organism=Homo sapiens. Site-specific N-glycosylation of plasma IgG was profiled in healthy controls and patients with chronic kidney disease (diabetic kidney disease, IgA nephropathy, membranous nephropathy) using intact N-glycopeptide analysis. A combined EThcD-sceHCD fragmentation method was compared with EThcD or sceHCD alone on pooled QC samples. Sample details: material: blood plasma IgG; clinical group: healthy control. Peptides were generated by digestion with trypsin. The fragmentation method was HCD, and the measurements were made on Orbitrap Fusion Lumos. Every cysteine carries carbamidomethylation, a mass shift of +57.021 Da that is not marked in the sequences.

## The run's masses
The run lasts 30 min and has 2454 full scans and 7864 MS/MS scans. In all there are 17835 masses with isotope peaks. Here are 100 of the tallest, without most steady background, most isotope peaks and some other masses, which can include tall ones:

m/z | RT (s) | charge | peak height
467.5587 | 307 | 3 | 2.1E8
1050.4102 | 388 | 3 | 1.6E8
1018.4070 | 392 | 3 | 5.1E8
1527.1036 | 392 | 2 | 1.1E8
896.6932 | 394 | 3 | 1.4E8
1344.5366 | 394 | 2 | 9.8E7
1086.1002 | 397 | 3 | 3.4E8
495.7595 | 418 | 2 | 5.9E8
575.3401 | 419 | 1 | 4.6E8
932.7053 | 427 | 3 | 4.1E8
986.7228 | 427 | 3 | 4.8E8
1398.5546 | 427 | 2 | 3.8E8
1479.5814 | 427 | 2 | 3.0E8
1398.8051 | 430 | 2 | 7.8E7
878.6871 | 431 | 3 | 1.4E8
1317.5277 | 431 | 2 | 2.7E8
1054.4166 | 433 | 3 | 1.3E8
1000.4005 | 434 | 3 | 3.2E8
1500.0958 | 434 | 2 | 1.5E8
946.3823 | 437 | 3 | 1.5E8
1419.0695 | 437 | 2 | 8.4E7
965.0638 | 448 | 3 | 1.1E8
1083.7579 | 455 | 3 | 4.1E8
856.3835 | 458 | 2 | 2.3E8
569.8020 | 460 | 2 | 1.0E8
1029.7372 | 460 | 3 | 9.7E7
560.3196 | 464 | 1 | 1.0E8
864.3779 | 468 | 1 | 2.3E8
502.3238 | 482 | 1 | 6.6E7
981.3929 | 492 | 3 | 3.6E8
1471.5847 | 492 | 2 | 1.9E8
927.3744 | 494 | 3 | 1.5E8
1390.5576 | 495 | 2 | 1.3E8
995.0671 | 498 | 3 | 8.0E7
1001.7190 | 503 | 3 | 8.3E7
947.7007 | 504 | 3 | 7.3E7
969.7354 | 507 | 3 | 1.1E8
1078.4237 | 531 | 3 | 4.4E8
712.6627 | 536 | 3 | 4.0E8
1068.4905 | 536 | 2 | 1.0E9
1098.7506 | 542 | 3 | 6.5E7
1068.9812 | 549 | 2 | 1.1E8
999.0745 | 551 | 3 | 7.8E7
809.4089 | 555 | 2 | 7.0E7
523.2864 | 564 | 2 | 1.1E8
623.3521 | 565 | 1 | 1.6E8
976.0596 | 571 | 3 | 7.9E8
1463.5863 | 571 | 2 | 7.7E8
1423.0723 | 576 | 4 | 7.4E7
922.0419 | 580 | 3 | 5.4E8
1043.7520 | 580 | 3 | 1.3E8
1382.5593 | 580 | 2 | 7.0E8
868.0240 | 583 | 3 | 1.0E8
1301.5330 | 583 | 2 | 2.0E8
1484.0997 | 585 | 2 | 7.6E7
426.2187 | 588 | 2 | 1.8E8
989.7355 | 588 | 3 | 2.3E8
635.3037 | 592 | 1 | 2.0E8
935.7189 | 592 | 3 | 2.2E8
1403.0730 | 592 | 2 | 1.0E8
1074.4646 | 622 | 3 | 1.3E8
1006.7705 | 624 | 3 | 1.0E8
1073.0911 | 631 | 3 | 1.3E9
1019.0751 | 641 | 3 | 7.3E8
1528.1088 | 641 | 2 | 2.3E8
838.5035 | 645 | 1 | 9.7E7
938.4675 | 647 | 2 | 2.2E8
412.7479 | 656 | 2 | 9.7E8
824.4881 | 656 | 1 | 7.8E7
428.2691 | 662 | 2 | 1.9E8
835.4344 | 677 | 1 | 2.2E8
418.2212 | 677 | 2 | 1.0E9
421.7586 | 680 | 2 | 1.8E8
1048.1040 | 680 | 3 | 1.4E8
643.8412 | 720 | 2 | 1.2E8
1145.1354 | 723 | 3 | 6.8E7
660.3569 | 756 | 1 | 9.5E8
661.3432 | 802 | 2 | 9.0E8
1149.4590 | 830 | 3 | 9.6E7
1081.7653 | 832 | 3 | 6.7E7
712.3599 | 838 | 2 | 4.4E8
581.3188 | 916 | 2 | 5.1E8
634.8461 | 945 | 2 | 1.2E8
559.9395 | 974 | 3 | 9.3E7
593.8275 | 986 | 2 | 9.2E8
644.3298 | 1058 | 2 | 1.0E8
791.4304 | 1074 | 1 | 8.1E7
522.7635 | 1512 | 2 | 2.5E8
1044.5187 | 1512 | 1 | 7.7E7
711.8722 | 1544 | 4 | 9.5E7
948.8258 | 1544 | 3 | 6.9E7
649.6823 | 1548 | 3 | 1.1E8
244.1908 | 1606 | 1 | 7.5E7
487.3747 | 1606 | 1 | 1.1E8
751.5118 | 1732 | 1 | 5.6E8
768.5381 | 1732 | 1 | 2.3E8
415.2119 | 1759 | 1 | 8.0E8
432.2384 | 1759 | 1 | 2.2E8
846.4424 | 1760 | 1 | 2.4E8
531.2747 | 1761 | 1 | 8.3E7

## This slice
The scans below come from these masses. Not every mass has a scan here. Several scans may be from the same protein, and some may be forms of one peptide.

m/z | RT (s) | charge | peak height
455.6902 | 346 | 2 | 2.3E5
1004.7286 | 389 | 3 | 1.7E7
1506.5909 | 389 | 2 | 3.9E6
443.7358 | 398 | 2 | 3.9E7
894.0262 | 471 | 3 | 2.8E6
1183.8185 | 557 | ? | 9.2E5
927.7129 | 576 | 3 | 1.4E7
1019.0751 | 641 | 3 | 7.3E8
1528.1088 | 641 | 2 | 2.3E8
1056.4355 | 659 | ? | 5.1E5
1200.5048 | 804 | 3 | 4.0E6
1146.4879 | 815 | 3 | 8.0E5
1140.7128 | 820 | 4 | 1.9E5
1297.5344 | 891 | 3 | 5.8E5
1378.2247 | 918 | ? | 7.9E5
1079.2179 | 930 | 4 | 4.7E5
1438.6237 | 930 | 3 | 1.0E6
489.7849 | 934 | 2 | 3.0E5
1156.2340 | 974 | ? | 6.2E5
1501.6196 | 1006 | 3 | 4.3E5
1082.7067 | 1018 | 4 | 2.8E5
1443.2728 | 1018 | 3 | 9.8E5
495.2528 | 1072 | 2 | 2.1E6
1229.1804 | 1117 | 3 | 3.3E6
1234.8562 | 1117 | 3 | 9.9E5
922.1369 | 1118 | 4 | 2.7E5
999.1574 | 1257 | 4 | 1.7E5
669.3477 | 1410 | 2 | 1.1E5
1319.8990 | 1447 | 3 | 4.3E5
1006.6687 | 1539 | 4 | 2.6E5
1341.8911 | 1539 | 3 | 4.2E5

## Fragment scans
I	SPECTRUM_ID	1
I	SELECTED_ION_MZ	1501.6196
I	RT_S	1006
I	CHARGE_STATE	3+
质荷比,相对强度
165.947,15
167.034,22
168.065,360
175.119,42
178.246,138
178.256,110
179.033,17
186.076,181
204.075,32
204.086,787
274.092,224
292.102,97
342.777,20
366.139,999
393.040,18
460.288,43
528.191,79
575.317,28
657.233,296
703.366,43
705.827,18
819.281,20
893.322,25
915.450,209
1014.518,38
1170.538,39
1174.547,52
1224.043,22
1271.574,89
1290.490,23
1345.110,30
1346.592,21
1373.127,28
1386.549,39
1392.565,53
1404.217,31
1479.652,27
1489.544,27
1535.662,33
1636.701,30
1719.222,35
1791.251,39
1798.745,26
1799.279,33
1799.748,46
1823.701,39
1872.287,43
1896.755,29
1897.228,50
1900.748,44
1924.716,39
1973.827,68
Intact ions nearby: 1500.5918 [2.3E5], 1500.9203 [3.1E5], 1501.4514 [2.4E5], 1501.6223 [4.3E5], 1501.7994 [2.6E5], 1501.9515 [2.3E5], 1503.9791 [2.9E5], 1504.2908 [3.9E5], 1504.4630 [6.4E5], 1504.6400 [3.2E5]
Ions assigned: 175.119 y1+; 460.288 y4+; 575.317 y5+; 703.366 y6+; 915.450 y8+; 1014.518 y9+; 1174.547 y10+; 1479.652 y13+; 1636.701 b15+; 168.065 HexNAc-2H2O oxonium; 186.076 HexNAc-H2O oxonium; 204.086 HexNAc oxonium; 274.092 NeuAc-H2O oxonium; 292.102 NeuAc oxonium; 366.139 HexHexNAc oxonium; 528.191 Hex2HexNAc oxonium; 657.233 HexHexNAcNeuAc oxonium; 1271.574 Y1++; 1373.127 Y2++
Top candidate: GLTFQQN[Glycan:HexNAc3Hex6NeuAc2]ASSMCVPDQDTAIR 90%

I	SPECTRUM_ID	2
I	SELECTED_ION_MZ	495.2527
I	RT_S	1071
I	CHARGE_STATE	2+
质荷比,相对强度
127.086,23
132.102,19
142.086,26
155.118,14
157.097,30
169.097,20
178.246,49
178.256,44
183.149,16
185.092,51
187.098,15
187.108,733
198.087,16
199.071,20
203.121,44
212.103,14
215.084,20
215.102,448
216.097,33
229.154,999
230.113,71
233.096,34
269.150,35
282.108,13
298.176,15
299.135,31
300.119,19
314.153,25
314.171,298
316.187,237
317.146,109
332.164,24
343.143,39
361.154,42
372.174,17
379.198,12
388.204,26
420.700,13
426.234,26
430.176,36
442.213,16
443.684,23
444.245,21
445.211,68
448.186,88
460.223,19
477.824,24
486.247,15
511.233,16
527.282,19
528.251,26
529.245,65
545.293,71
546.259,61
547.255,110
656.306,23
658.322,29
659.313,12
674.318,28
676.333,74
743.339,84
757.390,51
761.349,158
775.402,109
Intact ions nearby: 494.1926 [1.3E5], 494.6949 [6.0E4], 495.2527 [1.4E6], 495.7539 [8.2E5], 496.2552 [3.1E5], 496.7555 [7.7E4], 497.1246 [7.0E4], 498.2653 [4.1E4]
Ions assigned: 545.293 y6+; 676.333 y7+; 314.171 b3+; 445.211 b4+; 527.282 y6-H2O+; 658.322 y7-H2O+; 486.247 parent-H2O++
Top candidate: AIEMLGGELG 30%

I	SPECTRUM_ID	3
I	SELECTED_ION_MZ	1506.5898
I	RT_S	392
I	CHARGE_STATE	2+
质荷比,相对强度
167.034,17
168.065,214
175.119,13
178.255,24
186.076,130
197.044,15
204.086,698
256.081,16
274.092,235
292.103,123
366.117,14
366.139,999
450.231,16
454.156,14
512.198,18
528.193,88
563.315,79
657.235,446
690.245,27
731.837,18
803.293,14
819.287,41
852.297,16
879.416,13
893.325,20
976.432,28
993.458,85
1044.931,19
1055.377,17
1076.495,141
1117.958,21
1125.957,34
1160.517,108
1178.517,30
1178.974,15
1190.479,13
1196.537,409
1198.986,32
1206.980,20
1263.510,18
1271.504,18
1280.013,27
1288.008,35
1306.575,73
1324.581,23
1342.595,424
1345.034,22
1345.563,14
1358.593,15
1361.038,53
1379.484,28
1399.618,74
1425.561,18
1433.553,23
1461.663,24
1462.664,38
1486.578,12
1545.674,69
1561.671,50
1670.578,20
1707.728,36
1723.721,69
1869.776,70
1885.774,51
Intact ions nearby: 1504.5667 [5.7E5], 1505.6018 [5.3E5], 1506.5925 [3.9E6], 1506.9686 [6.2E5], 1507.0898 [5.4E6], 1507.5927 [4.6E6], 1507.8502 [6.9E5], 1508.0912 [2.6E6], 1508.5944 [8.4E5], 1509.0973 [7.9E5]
Ions assigned: 175.119 y1+; 450.231 y4+; 563.315 y5+; 879.416 y8+; 168.065 HexNAc-2H2O oxonium; 186.076 HexNAc-H2O oxonium; 204.086 HexNAc oxonium; 274.092 NeuAc-H2O oxonium; 292.103 NeuAc oxonium; 366.139 HexHexNAc oxonium; 512.198 HexHexNAcFuc oxonium; 528.193 Hex2HexNAc oxonium; 657.235 HexHexNAcNeuAc oxonium; 993.458 Y0+; 1196.537 Y1+; 1342.595 Y1+Fuc+; 1399.618 Y2+; 1545.674 Y2+Fuc+; 1561.671 Y3+; 1723.721 Y4+; 1885.774 Y5+
Top candidate: N[Glycan:HexNAc3Hex6Fuc1NeuAc1]NSDISSTR 90%

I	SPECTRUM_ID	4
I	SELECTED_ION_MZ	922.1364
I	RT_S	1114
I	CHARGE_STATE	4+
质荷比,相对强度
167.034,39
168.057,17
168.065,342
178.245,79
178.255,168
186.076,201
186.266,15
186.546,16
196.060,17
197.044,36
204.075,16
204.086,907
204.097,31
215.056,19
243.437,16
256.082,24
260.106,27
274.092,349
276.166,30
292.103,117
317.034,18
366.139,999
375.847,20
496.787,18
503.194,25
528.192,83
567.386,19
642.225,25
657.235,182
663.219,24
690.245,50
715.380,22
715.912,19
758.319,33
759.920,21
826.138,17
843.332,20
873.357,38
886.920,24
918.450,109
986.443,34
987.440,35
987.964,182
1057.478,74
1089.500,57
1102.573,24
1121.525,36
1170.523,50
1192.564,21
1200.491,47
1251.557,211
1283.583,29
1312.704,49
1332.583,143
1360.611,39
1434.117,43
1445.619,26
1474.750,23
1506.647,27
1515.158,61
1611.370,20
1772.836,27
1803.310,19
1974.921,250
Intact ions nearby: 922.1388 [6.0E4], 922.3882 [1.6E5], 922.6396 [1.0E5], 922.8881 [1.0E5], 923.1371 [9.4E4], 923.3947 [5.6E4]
Ions assigned: 276.166 y2+; 260.106 b2+; 503.194 b4+; 663.219 b5+; 873.357 b7+; 986.443 b8+; 1057.478 b9+; 168.065 HexNAc-2H2O oxonium; 186.076 HexNAc-H2O oxonium; 204.086 HexNAc oxonium; 274.092 NeuAc-H2O oxonium; 292.103 NeuAc oxonium; 366.139 HexHexNAc oxonium; 528.192 Hex2HexNAc oxonium; 657.235 HexHexNAcNeuAc oxonium; 987.964 Y1++; 1089.500 Y2++; 1170.523 Y3++; 1251.557 Y4++; 1332.583 Y5++; 1974.921 Y1+; 987.440 b8+ iso1
Top candidate: VCQDCPLLAPLN[Glycan:HexNAc4Hex5NeuAc1]DTR 90%

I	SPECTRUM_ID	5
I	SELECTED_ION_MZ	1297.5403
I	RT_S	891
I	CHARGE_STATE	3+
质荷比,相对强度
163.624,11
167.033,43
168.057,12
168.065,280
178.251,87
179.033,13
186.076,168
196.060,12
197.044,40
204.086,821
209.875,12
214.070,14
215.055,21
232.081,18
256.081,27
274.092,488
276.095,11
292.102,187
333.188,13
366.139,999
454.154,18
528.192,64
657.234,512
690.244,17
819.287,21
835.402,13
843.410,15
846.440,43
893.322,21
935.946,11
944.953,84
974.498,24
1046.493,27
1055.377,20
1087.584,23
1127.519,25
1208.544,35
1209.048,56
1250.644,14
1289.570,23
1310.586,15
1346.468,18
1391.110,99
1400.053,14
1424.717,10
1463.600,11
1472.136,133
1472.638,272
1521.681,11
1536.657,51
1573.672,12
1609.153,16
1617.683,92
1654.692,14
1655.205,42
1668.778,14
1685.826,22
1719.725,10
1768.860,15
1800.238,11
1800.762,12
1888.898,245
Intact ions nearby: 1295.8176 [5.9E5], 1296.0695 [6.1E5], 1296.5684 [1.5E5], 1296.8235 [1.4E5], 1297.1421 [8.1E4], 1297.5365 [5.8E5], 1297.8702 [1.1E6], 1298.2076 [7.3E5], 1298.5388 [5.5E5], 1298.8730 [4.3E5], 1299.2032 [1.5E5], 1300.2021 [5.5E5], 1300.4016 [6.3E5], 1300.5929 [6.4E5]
Ions assigned: 333.188 y3+; 846.440 y8+; 974.498 y9+; 1087.584 y10+; 1250.644 y11+; 1424.717 y13+; 168.065 HexNAc-2H2O oxonium; 186.076 HexNAc-H2O oxonium; 204.086 HexNAc oxonium; 274.092 NeuAc-H2O oxonium; 292.102 NeuAc oxonium; 366.139 HexHexNAc oxonium; 528.192 Hex2HexNAc oxonium; 657.234 HexHexNAcNeuAc oxonium; 843.410 Y0++; 944.953 Y1++; 1046.493 Y2++; 1127.519 Y3++; 1208.544 Y4++; 1289.570 Y5++; 1685.826 Y0+; 1888.898 Y1+; 1209.048 Y4++ iso1
Top candidate: FN[Glycan:HexNAc4Hex5NeuAc2]SSYLQGTNQITGR 90%

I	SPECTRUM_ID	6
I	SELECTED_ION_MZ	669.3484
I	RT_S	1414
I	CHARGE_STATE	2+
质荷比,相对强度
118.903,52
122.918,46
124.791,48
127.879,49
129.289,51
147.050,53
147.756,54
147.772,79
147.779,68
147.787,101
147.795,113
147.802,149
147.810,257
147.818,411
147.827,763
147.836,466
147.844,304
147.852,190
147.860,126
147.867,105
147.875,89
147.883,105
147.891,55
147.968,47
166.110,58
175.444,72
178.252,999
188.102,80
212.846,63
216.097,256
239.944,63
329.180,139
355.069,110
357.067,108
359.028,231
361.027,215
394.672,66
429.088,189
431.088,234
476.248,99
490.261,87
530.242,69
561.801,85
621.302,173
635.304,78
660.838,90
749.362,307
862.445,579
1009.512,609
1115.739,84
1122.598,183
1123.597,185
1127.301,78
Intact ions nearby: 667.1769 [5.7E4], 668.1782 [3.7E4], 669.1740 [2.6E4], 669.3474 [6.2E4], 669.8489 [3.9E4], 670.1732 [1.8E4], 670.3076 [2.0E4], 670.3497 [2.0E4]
Ions assigned: nothing assigned
Top candidate: unknown

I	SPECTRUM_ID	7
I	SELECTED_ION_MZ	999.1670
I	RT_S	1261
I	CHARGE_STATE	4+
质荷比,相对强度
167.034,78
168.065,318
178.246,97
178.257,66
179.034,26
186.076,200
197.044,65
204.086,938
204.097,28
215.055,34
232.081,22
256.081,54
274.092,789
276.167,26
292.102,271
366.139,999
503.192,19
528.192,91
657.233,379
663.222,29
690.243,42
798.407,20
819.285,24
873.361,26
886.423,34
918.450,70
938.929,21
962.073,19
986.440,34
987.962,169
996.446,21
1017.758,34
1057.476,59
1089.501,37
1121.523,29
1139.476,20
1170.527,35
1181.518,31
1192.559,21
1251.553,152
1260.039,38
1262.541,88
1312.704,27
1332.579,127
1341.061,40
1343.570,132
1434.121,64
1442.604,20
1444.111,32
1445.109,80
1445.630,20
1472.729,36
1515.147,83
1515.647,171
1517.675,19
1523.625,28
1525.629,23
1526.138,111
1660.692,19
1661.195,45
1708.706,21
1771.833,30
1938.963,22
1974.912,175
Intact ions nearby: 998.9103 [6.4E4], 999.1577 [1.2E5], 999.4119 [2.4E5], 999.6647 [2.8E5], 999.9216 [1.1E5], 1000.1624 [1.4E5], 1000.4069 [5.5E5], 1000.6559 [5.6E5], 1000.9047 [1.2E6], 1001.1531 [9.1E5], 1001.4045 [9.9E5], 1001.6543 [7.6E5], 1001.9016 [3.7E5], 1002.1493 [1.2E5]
Ions assigned: 276.167 y2+; 503.192 b4+; 663.222 b5+; 873.361 b7+; 986.440 b8+; 1057.476 b9+; 168.065 HexNAc-2H2O oxonium; 186.076 HexNAc-H2O oxonium; 204.086 HexNAc oxonium; 274.092 NeuAc-H2O oxonium; 292.102 NeuAc oxonium; 366.139 HexHexNAc oxonium; 528.192 Hex2HexNAc oxonium; 657.233 HexHexNAcNeuAc oxonium; 886.423 Y0++; 987.962 Y1++; 1089.501 Y2++; 1170.527 Y3++; 1251.553 Y4++; 1332.579 Y5++; 1771.833 Y0+; 1974.912 Y1+
Top candidate: VCQDCPLLAPLNDTR carrying about 2222 Da of N-glycan of unsettled composition 90%

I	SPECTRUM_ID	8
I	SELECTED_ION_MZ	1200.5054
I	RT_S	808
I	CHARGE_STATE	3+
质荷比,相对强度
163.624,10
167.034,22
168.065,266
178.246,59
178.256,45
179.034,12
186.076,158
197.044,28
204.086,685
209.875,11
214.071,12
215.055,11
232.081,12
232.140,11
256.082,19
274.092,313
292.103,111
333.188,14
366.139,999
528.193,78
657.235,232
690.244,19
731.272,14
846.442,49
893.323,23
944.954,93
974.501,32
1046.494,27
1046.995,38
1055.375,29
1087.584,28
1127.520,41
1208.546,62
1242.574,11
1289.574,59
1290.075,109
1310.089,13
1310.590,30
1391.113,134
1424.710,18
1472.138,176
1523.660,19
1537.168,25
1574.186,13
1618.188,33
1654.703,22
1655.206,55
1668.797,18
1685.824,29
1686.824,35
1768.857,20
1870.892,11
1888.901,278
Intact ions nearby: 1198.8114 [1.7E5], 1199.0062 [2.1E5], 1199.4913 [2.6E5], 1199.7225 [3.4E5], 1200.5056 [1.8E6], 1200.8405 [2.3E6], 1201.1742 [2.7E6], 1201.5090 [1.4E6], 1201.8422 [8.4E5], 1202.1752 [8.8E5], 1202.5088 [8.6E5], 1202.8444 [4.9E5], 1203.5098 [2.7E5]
Ions assigned: 232.140 y2+; 333.188 y3+; 846.442 y8+; 974.501 y9+; 1087.584 y10+; 1424.710 y13+; 168.065 HexNAc-2H2O oxonium; 186.076 HexNAc-H2O oxonium; 204.086 HexNAc oxonium; 274.092 NeuAc-H2O oxonium; 292.103 NeuAc oxonium; 366.139 HexHexNAc oxonium; 528.193 Hex2HexNAc oxonium; 657.235 HexHexNAcNeuAc oxonium; 944.954 Y1++; 1046.494 Y2++; 1127.520 Y3++; 1208.546 Y4++; 1289.574 Y5++; 1685.824 Y0+; 1888.901 Y1+; 1046.995 Y2++ iso1; 1290.075 Y5++ iso1; 1686.824 Y0+ iso1
Top candidate: FN[Glycan:HexNAc4Hex5NeuAc1]SSYLQGTNQITGR 90%

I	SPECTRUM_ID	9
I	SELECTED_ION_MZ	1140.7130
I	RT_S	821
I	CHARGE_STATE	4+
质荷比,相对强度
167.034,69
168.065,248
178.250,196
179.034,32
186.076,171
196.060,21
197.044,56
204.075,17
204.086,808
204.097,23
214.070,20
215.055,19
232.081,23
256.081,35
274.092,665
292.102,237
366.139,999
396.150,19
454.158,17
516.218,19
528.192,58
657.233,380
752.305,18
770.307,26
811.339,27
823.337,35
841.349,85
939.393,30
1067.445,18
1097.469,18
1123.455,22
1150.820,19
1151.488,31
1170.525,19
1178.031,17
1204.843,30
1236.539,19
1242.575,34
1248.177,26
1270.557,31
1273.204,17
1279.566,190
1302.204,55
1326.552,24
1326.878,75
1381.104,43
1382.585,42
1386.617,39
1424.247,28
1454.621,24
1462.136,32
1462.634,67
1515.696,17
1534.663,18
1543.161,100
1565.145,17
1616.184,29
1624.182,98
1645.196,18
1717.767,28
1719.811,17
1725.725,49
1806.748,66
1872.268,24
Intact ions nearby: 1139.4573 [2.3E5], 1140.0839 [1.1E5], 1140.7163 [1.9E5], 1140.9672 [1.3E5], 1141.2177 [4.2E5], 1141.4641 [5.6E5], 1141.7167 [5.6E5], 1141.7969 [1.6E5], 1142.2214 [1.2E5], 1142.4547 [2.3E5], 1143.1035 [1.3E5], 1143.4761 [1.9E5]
Ions assigned: 396.150 b3+; 770.307 b6+; 841.349 b7+; 1067.445 b9+; 752.305 b6-H2O+; 823.337 b7-H2O+; 168.065 HexNAc-2H2O oxonium; 186.076 HexNAc-H2O oxonium; 204.086 HexNAc oxonium; 274.092 NeuAc-H2O oxonium; 292.102 NeuAc oxonium; 366.139 HexHexNAc oxonium; 528.192 Hex2HexNAc oxonium; 657.233 HexHexNAcNeuAc oxonium; 1178.031 Y0++; 1279.566 Y1++; 1381.104 Y2++; 1462.136 Y3++; 1543.161 Y4++; 1624.182 Y5++; 1462.634 Y3++ iso1
Top candidate: EHETCLAPELYNGN[Glycan:HexNAc4Hex5NeuAc2]YSTTQK 90%

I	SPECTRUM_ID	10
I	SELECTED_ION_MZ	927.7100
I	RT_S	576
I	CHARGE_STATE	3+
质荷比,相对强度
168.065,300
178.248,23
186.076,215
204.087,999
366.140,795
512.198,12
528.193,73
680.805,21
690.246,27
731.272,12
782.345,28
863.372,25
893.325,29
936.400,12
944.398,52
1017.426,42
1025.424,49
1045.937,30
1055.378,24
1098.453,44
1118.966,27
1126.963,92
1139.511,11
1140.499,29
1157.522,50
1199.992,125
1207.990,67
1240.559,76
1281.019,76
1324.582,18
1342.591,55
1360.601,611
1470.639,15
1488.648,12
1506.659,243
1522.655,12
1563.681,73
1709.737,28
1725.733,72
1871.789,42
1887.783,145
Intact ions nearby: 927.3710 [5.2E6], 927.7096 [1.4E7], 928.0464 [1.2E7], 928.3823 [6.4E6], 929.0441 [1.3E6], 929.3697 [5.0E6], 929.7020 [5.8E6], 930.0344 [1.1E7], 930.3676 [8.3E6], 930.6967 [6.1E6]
Ions assigned: nothing assigned
Top candidate: unidentified

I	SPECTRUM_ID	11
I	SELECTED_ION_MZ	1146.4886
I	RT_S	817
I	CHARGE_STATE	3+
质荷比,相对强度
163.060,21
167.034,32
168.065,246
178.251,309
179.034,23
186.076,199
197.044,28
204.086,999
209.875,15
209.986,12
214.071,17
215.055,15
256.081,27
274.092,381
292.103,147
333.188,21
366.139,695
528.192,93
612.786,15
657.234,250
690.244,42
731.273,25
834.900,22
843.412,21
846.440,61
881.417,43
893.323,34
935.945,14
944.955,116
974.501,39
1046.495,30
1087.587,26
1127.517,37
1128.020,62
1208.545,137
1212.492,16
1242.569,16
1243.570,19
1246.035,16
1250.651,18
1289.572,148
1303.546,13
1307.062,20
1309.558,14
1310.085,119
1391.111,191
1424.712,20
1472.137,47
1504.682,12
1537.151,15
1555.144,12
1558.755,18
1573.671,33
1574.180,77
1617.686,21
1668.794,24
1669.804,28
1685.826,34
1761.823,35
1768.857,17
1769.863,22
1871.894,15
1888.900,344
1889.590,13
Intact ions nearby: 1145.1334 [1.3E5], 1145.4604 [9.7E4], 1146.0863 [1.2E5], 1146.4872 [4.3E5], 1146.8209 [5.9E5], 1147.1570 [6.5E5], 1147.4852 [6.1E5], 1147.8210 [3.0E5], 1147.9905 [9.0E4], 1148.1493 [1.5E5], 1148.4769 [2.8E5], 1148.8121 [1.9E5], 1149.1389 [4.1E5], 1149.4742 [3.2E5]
Ions assigned: 333.188 y3+; 846.440 y8+; 974.501 y9+; 1087.587 y10+; 1250.651 y11+; 1424.712 y13+; 168.065 HexNAc-2H2O oxonium; 186.076 HexNAc-H2O oxonium; 204.086 HexNAc oxonium; 274.092 NeuAc-H2O oxonium; 292.103 NeuAc oxonium; 366.139 HexHexNAc oxonium; 528.192 Hex2HexNAc oxonium; 657.234 HexHexNAcNeuAc oxonium; 843.412 Y0++; 944.955 Y1++; 1046.495 Y2++; 1127.517 Y3++; 1208.545 Y4++; 1289.572 Y5++; 1685.826 Y0+; 1888.900 Y1+; 1128.020 Y3++ iso1
Top candidate: FN[Glycan:HexNAc4Hex4NeuAc1]SSYLQGTNQITGR 90%

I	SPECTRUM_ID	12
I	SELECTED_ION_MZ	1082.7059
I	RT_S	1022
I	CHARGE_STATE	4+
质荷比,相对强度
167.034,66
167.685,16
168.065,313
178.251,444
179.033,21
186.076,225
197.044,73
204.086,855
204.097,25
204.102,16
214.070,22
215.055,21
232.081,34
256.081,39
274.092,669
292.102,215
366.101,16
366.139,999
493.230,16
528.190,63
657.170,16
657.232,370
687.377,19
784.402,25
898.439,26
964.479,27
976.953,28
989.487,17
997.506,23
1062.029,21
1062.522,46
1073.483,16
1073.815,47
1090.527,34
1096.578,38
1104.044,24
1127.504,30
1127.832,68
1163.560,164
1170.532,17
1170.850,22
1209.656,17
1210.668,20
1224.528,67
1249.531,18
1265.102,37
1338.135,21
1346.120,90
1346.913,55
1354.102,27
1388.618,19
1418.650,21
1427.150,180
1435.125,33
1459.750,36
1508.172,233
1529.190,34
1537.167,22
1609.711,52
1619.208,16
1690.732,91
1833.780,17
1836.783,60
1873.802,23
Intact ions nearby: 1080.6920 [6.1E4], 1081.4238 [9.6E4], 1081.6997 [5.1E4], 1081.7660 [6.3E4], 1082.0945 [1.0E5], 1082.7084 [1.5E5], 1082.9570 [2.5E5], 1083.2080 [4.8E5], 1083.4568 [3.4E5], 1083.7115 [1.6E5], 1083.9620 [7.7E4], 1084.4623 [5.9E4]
Ions assigned: 784.402 y7+; 898.439 y8+; 997.506 y9+; 1096.578 y10+; 1209.656 y11+; 1459.750 y13+; 168.065 HexNAc-2H2O oxonium; 186.076 HexNAc-H2O oxonium; 204.086 HexNAc oxonium; 274.092 NeuAc-H2O oxonium; 292.102 NeuAc oxonium; 366.139 HexHexNAc oxonium; 528.190 Hex2HexNAc oxonium; 657.232 HexHexNAcNeuAc oxonium; 1163.560 Y1++; 1265.102 Y2++; 1346.120 Y3++; 1427.150 Y4++; 1508.172 Y5++; 1210.668 y11+ iso1
Top candidate: EGYSN[Glycan:HexNAc4Hex5NeuAc2]ISYIVVNHQGISSR 90%

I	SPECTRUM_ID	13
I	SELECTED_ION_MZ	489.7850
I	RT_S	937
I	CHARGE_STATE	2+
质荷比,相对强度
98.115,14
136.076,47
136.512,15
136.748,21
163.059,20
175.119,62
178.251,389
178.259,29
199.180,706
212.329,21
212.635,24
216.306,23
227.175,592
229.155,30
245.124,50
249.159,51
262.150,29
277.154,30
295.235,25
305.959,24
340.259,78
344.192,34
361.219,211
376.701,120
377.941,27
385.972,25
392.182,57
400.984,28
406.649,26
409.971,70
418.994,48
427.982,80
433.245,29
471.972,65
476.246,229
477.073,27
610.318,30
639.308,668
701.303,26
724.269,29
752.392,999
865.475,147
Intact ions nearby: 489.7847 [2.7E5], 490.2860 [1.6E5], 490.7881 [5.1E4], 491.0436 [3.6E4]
Ions assigned: 262.150 y2+; 639.308 y5+; 752.392 y6+; 376.701 y6++; 865.475 y7+; 433.245 y7++; 227.175 b2+; 340.259 b3+; 245.124 y2-NH3+; 199.180 a2+
Top candidate: LLLTEFRS 90%

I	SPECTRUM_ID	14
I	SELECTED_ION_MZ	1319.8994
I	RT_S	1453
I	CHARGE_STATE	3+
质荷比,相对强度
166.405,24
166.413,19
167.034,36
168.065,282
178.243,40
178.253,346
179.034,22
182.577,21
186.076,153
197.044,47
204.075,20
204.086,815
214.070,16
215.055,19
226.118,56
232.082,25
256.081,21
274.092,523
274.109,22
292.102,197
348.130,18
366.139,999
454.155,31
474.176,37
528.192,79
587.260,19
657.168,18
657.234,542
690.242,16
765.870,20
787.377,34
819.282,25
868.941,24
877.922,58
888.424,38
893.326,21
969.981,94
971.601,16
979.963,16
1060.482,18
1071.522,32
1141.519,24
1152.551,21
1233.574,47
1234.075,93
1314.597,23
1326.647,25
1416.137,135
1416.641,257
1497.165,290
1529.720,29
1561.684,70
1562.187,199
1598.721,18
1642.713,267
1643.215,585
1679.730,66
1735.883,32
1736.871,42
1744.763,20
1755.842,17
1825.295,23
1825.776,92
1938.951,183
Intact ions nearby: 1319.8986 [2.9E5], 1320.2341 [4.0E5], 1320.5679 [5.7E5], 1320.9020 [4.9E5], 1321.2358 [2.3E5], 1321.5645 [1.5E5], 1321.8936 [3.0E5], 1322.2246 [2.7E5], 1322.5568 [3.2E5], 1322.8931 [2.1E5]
Ions assigned: 474.176 y4+; 587.260 y5+; 787.377 y7+; 888.424 y8+; 1326.647 y12+; 168.065 HexNAc-2H2O oxonium; 186.076 HexNAc-H2O oxonium; 204.086 HexNAc oxonium; 274.092 NeuAc-H2O oxonium; 292.102 NeuAc oxonium; 366.139 HexHexNAc oxonium; 528.192 Hex2HexNAc oxonium; 657.234 HexHexNAcNeuAc oxonium; 969.981 Y1++; 1071.522 Y2++; 1152.551 Y3++; 1233.574 Y4++; 1314.597 Y5++; 1735.883 Y0+; 1938.951 Y1+; 226.118 int. PQ; 1234.075 Y4++ iso1
Top candidate: ALPQPQNVTSLLGCTH with an N-glycan of about 2222 Da, composition not settled 90%

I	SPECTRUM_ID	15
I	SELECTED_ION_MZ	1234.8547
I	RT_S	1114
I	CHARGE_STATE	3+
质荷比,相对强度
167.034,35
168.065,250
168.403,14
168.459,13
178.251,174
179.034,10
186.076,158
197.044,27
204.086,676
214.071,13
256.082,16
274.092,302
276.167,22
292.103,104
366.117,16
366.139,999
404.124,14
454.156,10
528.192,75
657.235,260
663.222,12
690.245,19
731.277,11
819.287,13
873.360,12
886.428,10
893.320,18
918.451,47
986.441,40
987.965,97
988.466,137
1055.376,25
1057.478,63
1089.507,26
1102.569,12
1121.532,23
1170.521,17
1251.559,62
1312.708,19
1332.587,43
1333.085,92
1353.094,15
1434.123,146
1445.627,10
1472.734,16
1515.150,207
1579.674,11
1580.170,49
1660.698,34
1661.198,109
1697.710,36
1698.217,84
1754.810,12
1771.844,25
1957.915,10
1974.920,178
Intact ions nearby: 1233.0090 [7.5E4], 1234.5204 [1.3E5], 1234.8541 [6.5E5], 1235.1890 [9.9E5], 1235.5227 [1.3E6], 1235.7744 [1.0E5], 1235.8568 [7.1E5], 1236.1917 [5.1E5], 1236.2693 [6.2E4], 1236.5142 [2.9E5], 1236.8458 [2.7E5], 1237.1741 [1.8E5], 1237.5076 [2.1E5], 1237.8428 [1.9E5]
Ions assigned: 276.167 y2+; 663.222 b5+; 873.360 b7+; 986.441 b8+; 1057.478 b9+; 168.065 HexNAc-2H2O oxonium; 186.076 HexNAc-H2O oxonium; 204.086 HexNAc oxonium; 366.139 HexHexNAc oxonium; 528.192 Hex2HexNAc oxonium; 886.428 Y0++; 987.965 Y1++; 1089.507 Y2++; 1170.521 Y3++; 1251.559 Y4++; 1332.587 Y5++; 1771.844 Y0+; 1974.920 Y1+; 404.124 int. CQD; 988.466 Y1++ iso1; 1333.085 Y5++ iso1
Top candidate: VCQDCPLLAPLNDTR with an N-glycan of about 1931 Da, composition not settled 90%

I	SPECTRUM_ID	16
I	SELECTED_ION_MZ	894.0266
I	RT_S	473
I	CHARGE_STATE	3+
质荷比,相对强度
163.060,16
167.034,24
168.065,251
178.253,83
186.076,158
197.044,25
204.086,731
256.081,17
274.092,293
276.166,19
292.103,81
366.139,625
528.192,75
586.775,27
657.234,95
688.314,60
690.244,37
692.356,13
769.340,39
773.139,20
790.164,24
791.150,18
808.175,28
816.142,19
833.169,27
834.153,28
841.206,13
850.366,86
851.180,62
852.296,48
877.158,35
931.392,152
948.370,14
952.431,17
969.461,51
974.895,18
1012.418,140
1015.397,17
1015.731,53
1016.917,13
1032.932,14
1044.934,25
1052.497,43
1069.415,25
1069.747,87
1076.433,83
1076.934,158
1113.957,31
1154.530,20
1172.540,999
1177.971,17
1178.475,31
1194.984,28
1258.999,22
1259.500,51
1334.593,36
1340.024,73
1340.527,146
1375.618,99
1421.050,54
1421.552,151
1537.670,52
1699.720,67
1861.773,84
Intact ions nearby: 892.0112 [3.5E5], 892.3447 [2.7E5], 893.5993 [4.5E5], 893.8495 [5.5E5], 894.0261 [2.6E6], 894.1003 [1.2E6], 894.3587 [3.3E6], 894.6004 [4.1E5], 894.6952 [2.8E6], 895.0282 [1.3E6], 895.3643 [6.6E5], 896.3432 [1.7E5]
Ions assigned: nothing assigned
Top candidate: unidentified

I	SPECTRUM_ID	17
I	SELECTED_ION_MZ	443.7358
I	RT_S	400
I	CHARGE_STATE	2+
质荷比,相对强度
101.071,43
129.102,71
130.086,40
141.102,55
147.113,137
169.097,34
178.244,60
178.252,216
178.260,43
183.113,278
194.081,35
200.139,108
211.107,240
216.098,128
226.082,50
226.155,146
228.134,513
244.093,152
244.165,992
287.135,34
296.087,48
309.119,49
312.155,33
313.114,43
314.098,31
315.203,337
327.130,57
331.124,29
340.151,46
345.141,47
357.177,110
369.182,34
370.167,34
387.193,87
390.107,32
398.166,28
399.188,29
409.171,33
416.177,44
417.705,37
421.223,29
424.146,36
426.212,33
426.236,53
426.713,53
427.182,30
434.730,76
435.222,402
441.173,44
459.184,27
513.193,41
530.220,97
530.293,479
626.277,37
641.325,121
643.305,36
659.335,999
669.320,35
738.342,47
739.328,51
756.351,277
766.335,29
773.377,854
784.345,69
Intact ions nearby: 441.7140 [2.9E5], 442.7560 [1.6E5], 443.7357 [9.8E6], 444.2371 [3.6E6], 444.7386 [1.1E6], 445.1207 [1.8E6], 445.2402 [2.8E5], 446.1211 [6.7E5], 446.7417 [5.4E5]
Ions assigned: nothing assigned
Top candidate: unknown

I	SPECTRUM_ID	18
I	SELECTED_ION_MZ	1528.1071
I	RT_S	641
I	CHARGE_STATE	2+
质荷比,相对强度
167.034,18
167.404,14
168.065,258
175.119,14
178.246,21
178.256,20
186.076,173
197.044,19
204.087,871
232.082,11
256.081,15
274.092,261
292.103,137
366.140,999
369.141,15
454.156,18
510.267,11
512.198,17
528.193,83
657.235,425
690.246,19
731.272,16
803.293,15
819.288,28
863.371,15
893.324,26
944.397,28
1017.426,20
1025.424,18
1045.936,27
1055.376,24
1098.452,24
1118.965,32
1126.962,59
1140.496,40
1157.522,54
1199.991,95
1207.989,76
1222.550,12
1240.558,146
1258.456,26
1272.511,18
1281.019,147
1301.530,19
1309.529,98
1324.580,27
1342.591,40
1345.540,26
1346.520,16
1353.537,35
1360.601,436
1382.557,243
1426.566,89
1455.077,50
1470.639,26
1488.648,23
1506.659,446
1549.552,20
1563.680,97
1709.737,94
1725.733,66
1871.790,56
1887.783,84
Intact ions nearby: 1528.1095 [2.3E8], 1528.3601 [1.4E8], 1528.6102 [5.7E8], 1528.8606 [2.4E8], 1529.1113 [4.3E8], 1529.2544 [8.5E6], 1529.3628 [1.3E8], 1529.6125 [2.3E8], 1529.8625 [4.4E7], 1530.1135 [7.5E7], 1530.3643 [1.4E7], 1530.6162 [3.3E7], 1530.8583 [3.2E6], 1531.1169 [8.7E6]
Ions assigned: 175.119 y1+; 510.267 y4+; 369.141 b3-H2O+; 168.065 HexNAc-2H2O oxonium; 186.076 HexNAc-H2O oxonium; 204.087 HexNAc oxonium; 274.092 NeuAc-H2O oxonium; 292.103 NeuAc oxonium; 366.140 HexHexNAc oxonium; 512.198 HexHexNAcFuc oxonium; 528.193 Hex2HexNAc oxonium; 657.235 HexHexNAcNeuAc oxonium; 863.371 Y3++; 944.397 Y4++; 1025.424 Y5++; 1157.522 Y0+; 1360.601 Y1+; 1506.659 Y1+Fuc+; 1563.680 Y2+; 1709.737 Y2+Fuc+; 1725.733 Y3+; 1887.783 Y4+
Top candidate: EEQFN[Glycan:HexNAc4Hex4Fuc1NeuAc1]STFR 90%

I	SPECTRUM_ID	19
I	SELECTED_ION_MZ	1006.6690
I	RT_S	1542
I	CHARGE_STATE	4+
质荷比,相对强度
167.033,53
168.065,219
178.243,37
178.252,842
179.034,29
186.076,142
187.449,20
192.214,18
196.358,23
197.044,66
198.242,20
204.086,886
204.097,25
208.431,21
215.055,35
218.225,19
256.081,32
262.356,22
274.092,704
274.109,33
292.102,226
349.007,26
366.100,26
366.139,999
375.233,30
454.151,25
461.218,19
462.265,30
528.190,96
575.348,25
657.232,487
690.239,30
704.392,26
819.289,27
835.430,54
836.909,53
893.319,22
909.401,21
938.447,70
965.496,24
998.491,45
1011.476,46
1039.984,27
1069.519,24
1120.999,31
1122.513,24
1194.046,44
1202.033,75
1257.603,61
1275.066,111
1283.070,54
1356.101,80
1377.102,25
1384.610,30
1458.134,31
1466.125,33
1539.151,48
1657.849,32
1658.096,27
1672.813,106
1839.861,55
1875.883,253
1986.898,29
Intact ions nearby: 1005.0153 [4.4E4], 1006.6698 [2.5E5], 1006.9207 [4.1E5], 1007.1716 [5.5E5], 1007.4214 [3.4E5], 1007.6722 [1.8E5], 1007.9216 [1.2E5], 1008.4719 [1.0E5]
Ions assigned: 375.233 y3+; 462.265 y4+; 575.348 y5+; 704.392 y6+; 835.430 y7+; 998.491 y8+; 1069.519 y9+; 1257.603 y11+; 168.065 HexNAc-2H2O oxonium; 186.076 HexNAc-H2O oxonium; 204.086 HexNAc oxonium; 274.092 NeuAc-H2O oxonium; 292.102 NeuAc oxonium; 366.139 HexHexNAc oxonium; 528.190 Hex2HexNAc oxonium; 657.232 HexHexNAcNeuAc oxonium; 836.909 Y0++; 938.447 Y1++; 1011.476 Y1+Fuc++; 1039.984 Y2++; 1202.033 Y4++; 1283.070 Y5++; 1672.813 Y0+; 1875.883 Y1+
Top candidate: N[Glycan:HexNAc4Hex5Fuc1NeuAc2]TSISTAYMELSSLR 90%

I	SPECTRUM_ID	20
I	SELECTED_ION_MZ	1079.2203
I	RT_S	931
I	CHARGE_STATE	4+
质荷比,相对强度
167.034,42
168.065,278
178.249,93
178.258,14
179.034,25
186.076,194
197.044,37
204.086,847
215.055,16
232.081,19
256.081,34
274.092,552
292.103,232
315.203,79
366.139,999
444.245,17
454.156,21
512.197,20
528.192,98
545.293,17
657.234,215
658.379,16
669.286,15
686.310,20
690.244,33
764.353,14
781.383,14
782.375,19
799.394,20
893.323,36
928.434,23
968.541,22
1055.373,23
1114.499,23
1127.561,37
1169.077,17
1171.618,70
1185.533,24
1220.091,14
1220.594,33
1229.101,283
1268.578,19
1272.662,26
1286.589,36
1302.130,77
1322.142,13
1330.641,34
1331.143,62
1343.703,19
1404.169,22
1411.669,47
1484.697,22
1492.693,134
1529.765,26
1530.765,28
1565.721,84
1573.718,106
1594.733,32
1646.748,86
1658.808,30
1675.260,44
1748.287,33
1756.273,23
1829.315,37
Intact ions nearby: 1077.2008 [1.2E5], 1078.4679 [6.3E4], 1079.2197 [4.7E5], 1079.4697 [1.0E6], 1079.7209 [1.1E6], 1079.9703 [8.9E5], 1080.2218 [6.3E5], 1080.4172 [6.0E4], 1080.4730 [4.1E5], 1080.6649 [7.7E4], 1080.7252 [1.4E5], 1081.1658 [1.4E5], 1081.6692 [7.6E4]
Ions assigned: 315.203 y3+; 444.245 y4+; 545.293 y5+; 658.379 y6+; 968.541 y9+; 686.310 b7+; 799.394 b8+; 928.434 b9+; 1114.499 b11+; 1185.533 b12+; 1286.589 b13+; 669.286 b7-NH3+; 781.383 b8-H2O+; 1268.578 b13-H2O+; 168.065 HexNAc-2H2O oxonium; 186.076 HexNAc-H2O oxonium; 204.086 HexNAc oxonium; 274.092 NeuAc-H2O oxonium; 292.103 NeuAc oxonium; 366.139 HexHexNAc oxonium; 512.197 HexHexNAcFuc oxonium; 528.192 Hex2HexNAc oxonium; 657.234 HexHexNAcNeuAc oxonium; 1127.561 Y0++; 1229.101 Y1++; 1302.130 Y1+Fuc++; 1330.641 Y2++; 1411.669 Y3++; 1492.693 Y4++; 1573.718 Y5++; 1331.143 Y2++ iso1
Top candidate: ADGTVNQIEGEATPVN[Glycan:HexNAc4Hex5Fuc1NeuAc1]LTEPAK 90%

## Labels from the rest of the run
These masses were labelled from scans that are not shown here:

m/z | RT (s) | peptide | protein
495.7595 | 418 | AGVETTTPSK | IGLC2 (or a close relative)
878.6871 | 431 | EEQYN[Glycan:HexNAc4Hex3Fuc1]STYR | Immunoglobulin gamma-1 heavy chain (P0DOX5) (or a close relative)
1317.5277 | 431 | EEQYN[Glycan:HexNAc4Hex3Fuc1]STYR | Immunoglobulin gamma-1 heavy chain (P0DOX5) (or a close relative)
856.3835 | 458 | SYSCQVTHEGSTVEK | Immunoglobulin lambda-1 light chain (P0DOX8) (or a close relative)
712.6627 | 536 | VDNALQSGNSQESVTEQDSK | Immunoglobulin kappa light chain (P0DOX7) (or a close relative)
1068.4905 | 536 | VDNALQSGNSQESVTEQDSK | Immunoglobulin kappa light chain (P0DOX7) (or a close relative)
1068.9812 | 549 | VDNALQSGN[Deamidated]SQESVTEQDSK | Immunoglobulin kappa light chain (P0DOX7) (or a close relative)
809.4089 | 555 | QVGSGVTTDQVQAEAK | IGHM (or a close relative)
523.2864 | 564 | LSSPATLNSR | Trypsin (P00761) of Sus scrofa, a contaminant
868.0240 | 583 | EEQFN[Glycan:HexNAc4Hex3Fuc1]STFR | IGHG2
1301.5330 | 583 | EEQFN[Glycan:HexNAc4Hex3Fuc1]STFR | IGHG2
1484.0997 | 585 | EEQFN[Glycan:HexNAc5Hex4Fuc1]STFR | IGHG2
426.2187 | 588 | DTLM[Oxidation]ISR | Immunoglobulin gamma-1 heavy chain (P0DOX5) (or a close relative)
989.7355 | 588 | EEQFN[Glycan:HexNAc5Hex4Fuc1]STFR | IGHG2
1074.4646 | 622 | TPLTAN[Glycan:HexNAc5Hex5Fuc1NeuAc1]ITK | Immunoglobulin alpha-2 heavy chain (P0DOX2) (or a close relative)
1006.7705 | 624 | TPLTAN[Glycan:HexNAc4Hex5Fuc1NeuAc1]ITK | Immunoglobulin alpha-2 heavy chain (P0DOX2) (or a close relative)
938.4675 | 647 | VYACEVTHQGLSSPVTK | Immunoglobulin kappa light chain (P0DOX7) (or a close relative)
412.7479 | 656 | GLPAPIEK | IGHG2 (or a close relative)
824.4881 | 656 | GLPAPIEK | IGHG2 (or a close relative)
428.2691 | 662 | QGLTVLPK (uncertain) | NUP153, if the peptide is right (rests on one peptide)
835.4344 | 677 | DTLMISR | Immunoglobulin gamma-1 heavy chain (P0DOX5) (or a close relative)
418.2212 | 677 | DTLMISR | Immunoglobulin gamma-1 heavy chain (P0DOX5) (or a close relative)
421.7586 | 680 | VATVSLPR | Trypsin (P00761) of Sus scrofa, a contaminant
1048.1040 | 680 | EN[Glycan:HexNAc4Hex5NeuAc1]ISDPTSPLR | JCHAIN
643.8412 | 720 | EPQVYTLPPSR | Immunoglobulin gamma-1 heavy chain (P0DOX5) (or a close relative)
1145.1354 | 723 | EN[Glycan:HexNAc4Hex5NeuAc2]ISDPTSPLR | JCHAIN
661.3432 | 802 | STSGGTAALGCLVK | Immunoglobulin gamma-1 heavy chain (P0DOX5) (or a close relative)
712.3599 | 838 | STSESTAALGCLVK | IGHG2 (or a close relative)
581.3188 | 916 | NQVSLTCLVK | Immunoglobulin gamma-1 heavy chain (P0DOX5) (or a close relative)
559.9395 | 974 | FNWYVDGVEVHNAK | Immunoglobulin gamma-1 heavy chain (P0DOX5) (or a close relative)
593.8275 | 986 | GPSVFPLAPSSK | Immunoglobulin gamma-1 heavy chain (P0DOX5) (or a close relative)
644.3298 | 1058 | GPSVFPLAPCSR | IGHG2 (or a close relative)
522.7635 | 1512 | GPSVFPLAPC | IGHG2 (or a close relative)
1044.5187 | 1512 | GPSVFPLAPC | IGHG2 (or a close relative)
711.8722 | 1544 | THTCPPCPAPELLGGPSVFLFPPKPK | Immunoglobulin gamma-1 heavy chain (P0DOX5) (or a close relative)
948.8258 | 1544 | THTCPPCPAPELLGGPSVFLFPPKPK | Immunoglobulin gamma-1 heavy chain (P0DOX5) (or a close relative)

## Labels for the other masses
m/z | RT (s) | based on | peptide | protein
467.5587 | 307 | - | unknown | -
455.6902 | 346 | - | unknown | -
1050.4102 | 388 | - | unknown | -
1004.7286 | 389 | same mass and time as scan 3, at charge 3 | N[Glycan:HexNAc3Hex6Fuc1NeuAc1]NSDISSTR | IGHM
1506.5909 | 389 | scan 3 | N[Glycan:HexNAc3Hex6Fuc1NeuAc1]NSDISSTR | IGHM
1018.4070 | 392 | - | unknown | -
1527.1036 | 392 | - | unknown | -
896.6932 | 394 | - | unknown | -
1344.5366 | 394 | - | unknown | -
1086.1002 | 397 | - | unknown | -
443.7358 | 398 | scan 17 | unknown | -
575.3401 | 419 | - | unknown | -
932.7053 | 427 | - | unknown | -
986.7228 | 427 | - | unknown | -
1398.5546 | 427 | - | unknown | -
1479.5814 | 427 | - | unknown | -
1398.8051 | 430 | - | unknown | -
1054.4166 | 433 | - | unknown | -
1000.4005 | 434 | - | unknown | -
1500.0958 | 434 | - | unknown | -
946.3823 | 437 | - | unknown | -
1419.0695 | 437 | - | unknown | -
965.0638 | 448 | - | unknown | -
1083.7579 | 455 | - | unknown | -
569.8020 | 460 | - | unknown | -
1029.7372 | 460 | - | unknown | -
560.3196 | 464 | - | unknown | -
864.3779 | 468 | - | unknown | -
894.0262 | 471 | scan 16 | unknown | -
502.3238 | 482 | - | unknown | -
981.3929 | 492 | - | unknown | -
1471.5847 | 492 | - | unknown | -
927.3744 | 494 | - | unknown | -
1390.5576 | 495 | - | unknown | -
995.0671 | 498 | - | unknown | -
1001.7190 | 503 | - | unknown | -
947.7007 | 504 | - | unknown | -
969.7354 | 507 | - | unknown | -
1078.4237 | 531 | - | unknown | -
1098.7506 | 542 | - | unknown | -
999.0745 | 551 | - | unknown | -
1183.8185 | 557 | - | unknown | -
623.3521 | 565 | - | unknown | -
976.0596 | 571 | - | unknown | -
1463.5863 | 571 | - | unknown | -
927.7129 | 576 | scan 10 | unknown | -
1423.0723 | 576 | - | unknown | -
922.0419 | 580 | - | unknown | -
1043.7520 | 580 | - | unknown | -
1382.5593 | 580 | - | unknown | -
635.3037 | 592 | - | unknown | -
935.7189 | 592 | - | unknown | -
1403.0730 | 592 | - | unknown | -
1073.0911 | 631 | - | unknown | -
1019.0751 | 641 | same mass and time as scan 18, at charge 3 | EEQFN[Glycan:HexNAc4Hex4Fuc1NeuAc1]STFR | IGHG2
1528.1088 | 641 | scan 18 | EEQFN[Glycan:HexNAc4Hex4Fuc1NeuAc1]STFR | IGHG2
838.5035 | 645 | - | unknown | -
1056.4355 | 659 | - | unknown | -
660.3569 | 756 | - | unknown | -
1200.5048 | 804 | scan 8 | FN[Glycan:HexNAc4Hex5NeuAc1]SSYLQGTNQITGR | APOB
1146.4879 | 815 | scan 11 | FN[Glycan:HexNAc4Hex4NeuAc1]SSYLQGTNQITGR | APOB
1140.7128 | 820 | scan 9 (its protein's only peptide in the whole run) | EHETCLAPELYNGN[Glycan:HexNAc4Hex5NeuAc2]YSTTQK | F13B (rests on one peptide)
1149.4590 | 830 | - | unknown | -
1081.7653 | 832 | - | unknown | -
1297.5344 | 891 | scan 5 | FN[Glycan:HexNAc4Hex5NeuAc2]SSYLQGTNQITGR | APOB
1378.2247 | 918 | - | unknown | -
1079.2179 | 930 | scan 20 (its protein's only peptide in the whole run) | ADGTVNQIEGEATPVN[Glycan:HexNAc4Hex5Fuc1NeuAc1]LTEPAK | APOD (rests on one peptide)
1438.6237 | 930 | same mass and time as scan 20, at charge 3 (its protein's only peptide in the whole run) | ADGTVNQIEGEATPVN[Glycan:HexNAc4Hex5Fuc1NeuAc1]LTEPAK | APOD (rests on one peptide)
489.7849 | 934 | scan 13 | LLLTEFRS | NBN
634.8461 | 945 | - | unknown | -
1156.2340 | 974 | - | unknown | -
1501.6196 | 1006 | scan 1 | GLTFQQN[Glycan:HexNAc3Hex6NeuAc2]ASSMCVPDQDTAIR | IGHM (or a close relative)
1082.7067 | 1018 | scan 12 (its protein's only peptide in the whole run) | EGYSN[Glycan:HexNAc4Hex5NeuAc2]ISYIVVNHQGISSR | SELENOP (rests on one peptide)
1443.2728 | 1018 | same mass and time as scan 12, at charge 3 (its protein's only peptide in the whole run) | EGYSN[Glycan:HexNAc4Hex5NeuAc2]ISYIVVNHQGISSR | SELENOP (rests on one peptide)
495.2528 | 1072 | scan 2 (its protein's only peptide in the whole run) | AIEMLGGELG (only a guess) | FH, if the peptide is right (rests on one peptide)
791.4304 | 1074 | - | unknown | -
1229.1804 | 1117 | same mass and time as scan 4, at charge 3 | VCQDCPLLAPLN[Glycan:HexNAc4Hex5NeuAc1]DTR | AHSG
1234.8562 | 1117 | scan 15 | VCQDCPLLAPLNDTR, glycosylated (about 1931 Da of glycan, composition uncertain) | AHSG
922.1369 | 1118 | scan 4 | VCQDCPLLAPLN[Glycan:HexNAc4Hex5NeuAc1]DTR | AHSG
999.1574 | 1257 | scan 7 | VCQDCPLLAPLNDTR, glycosylated (about 2222 Da of glycan, composition uncertain) | AHSG
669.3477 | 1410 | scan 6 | unknown | -
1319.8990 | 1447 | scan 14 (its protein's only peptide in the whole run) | ALPQPQNVTSLLGCTH, glycosylated (about 2222 Da of glycan, composition uncertain) | HPX (rests on one peptide)
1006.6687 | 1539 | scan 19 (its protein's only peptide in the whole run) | N[Glycan:HexNAc4Hex5Fuc1NeuAc2]TSISTAYMELSSLR | IGHV1-8 (rests on one peptide)
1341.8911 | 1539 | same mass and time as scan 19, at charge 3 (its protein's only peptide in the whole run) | N[Glycan:HexNAc4Hex5Fuc1NeuAc2]TSISTAYMELSSLR | IGHV1-8 (rests on one peptide)
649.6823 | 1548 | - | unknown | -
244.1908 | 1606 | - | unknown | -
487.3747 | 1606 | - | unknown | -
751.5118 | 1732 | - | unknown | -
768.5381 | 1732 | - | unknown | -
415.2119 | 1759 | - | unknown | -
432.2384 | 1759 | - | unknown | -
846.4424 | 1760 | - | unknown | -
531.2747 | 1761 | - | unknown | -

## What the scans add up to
- Scans 1 and 3: 2 peptides of Immunoglobulin heavy constant mu (IGHM, P01871). These scans cover residues 46-54 and 203-223 of its 474 residues. 1 of the peptides could also come from a close relative.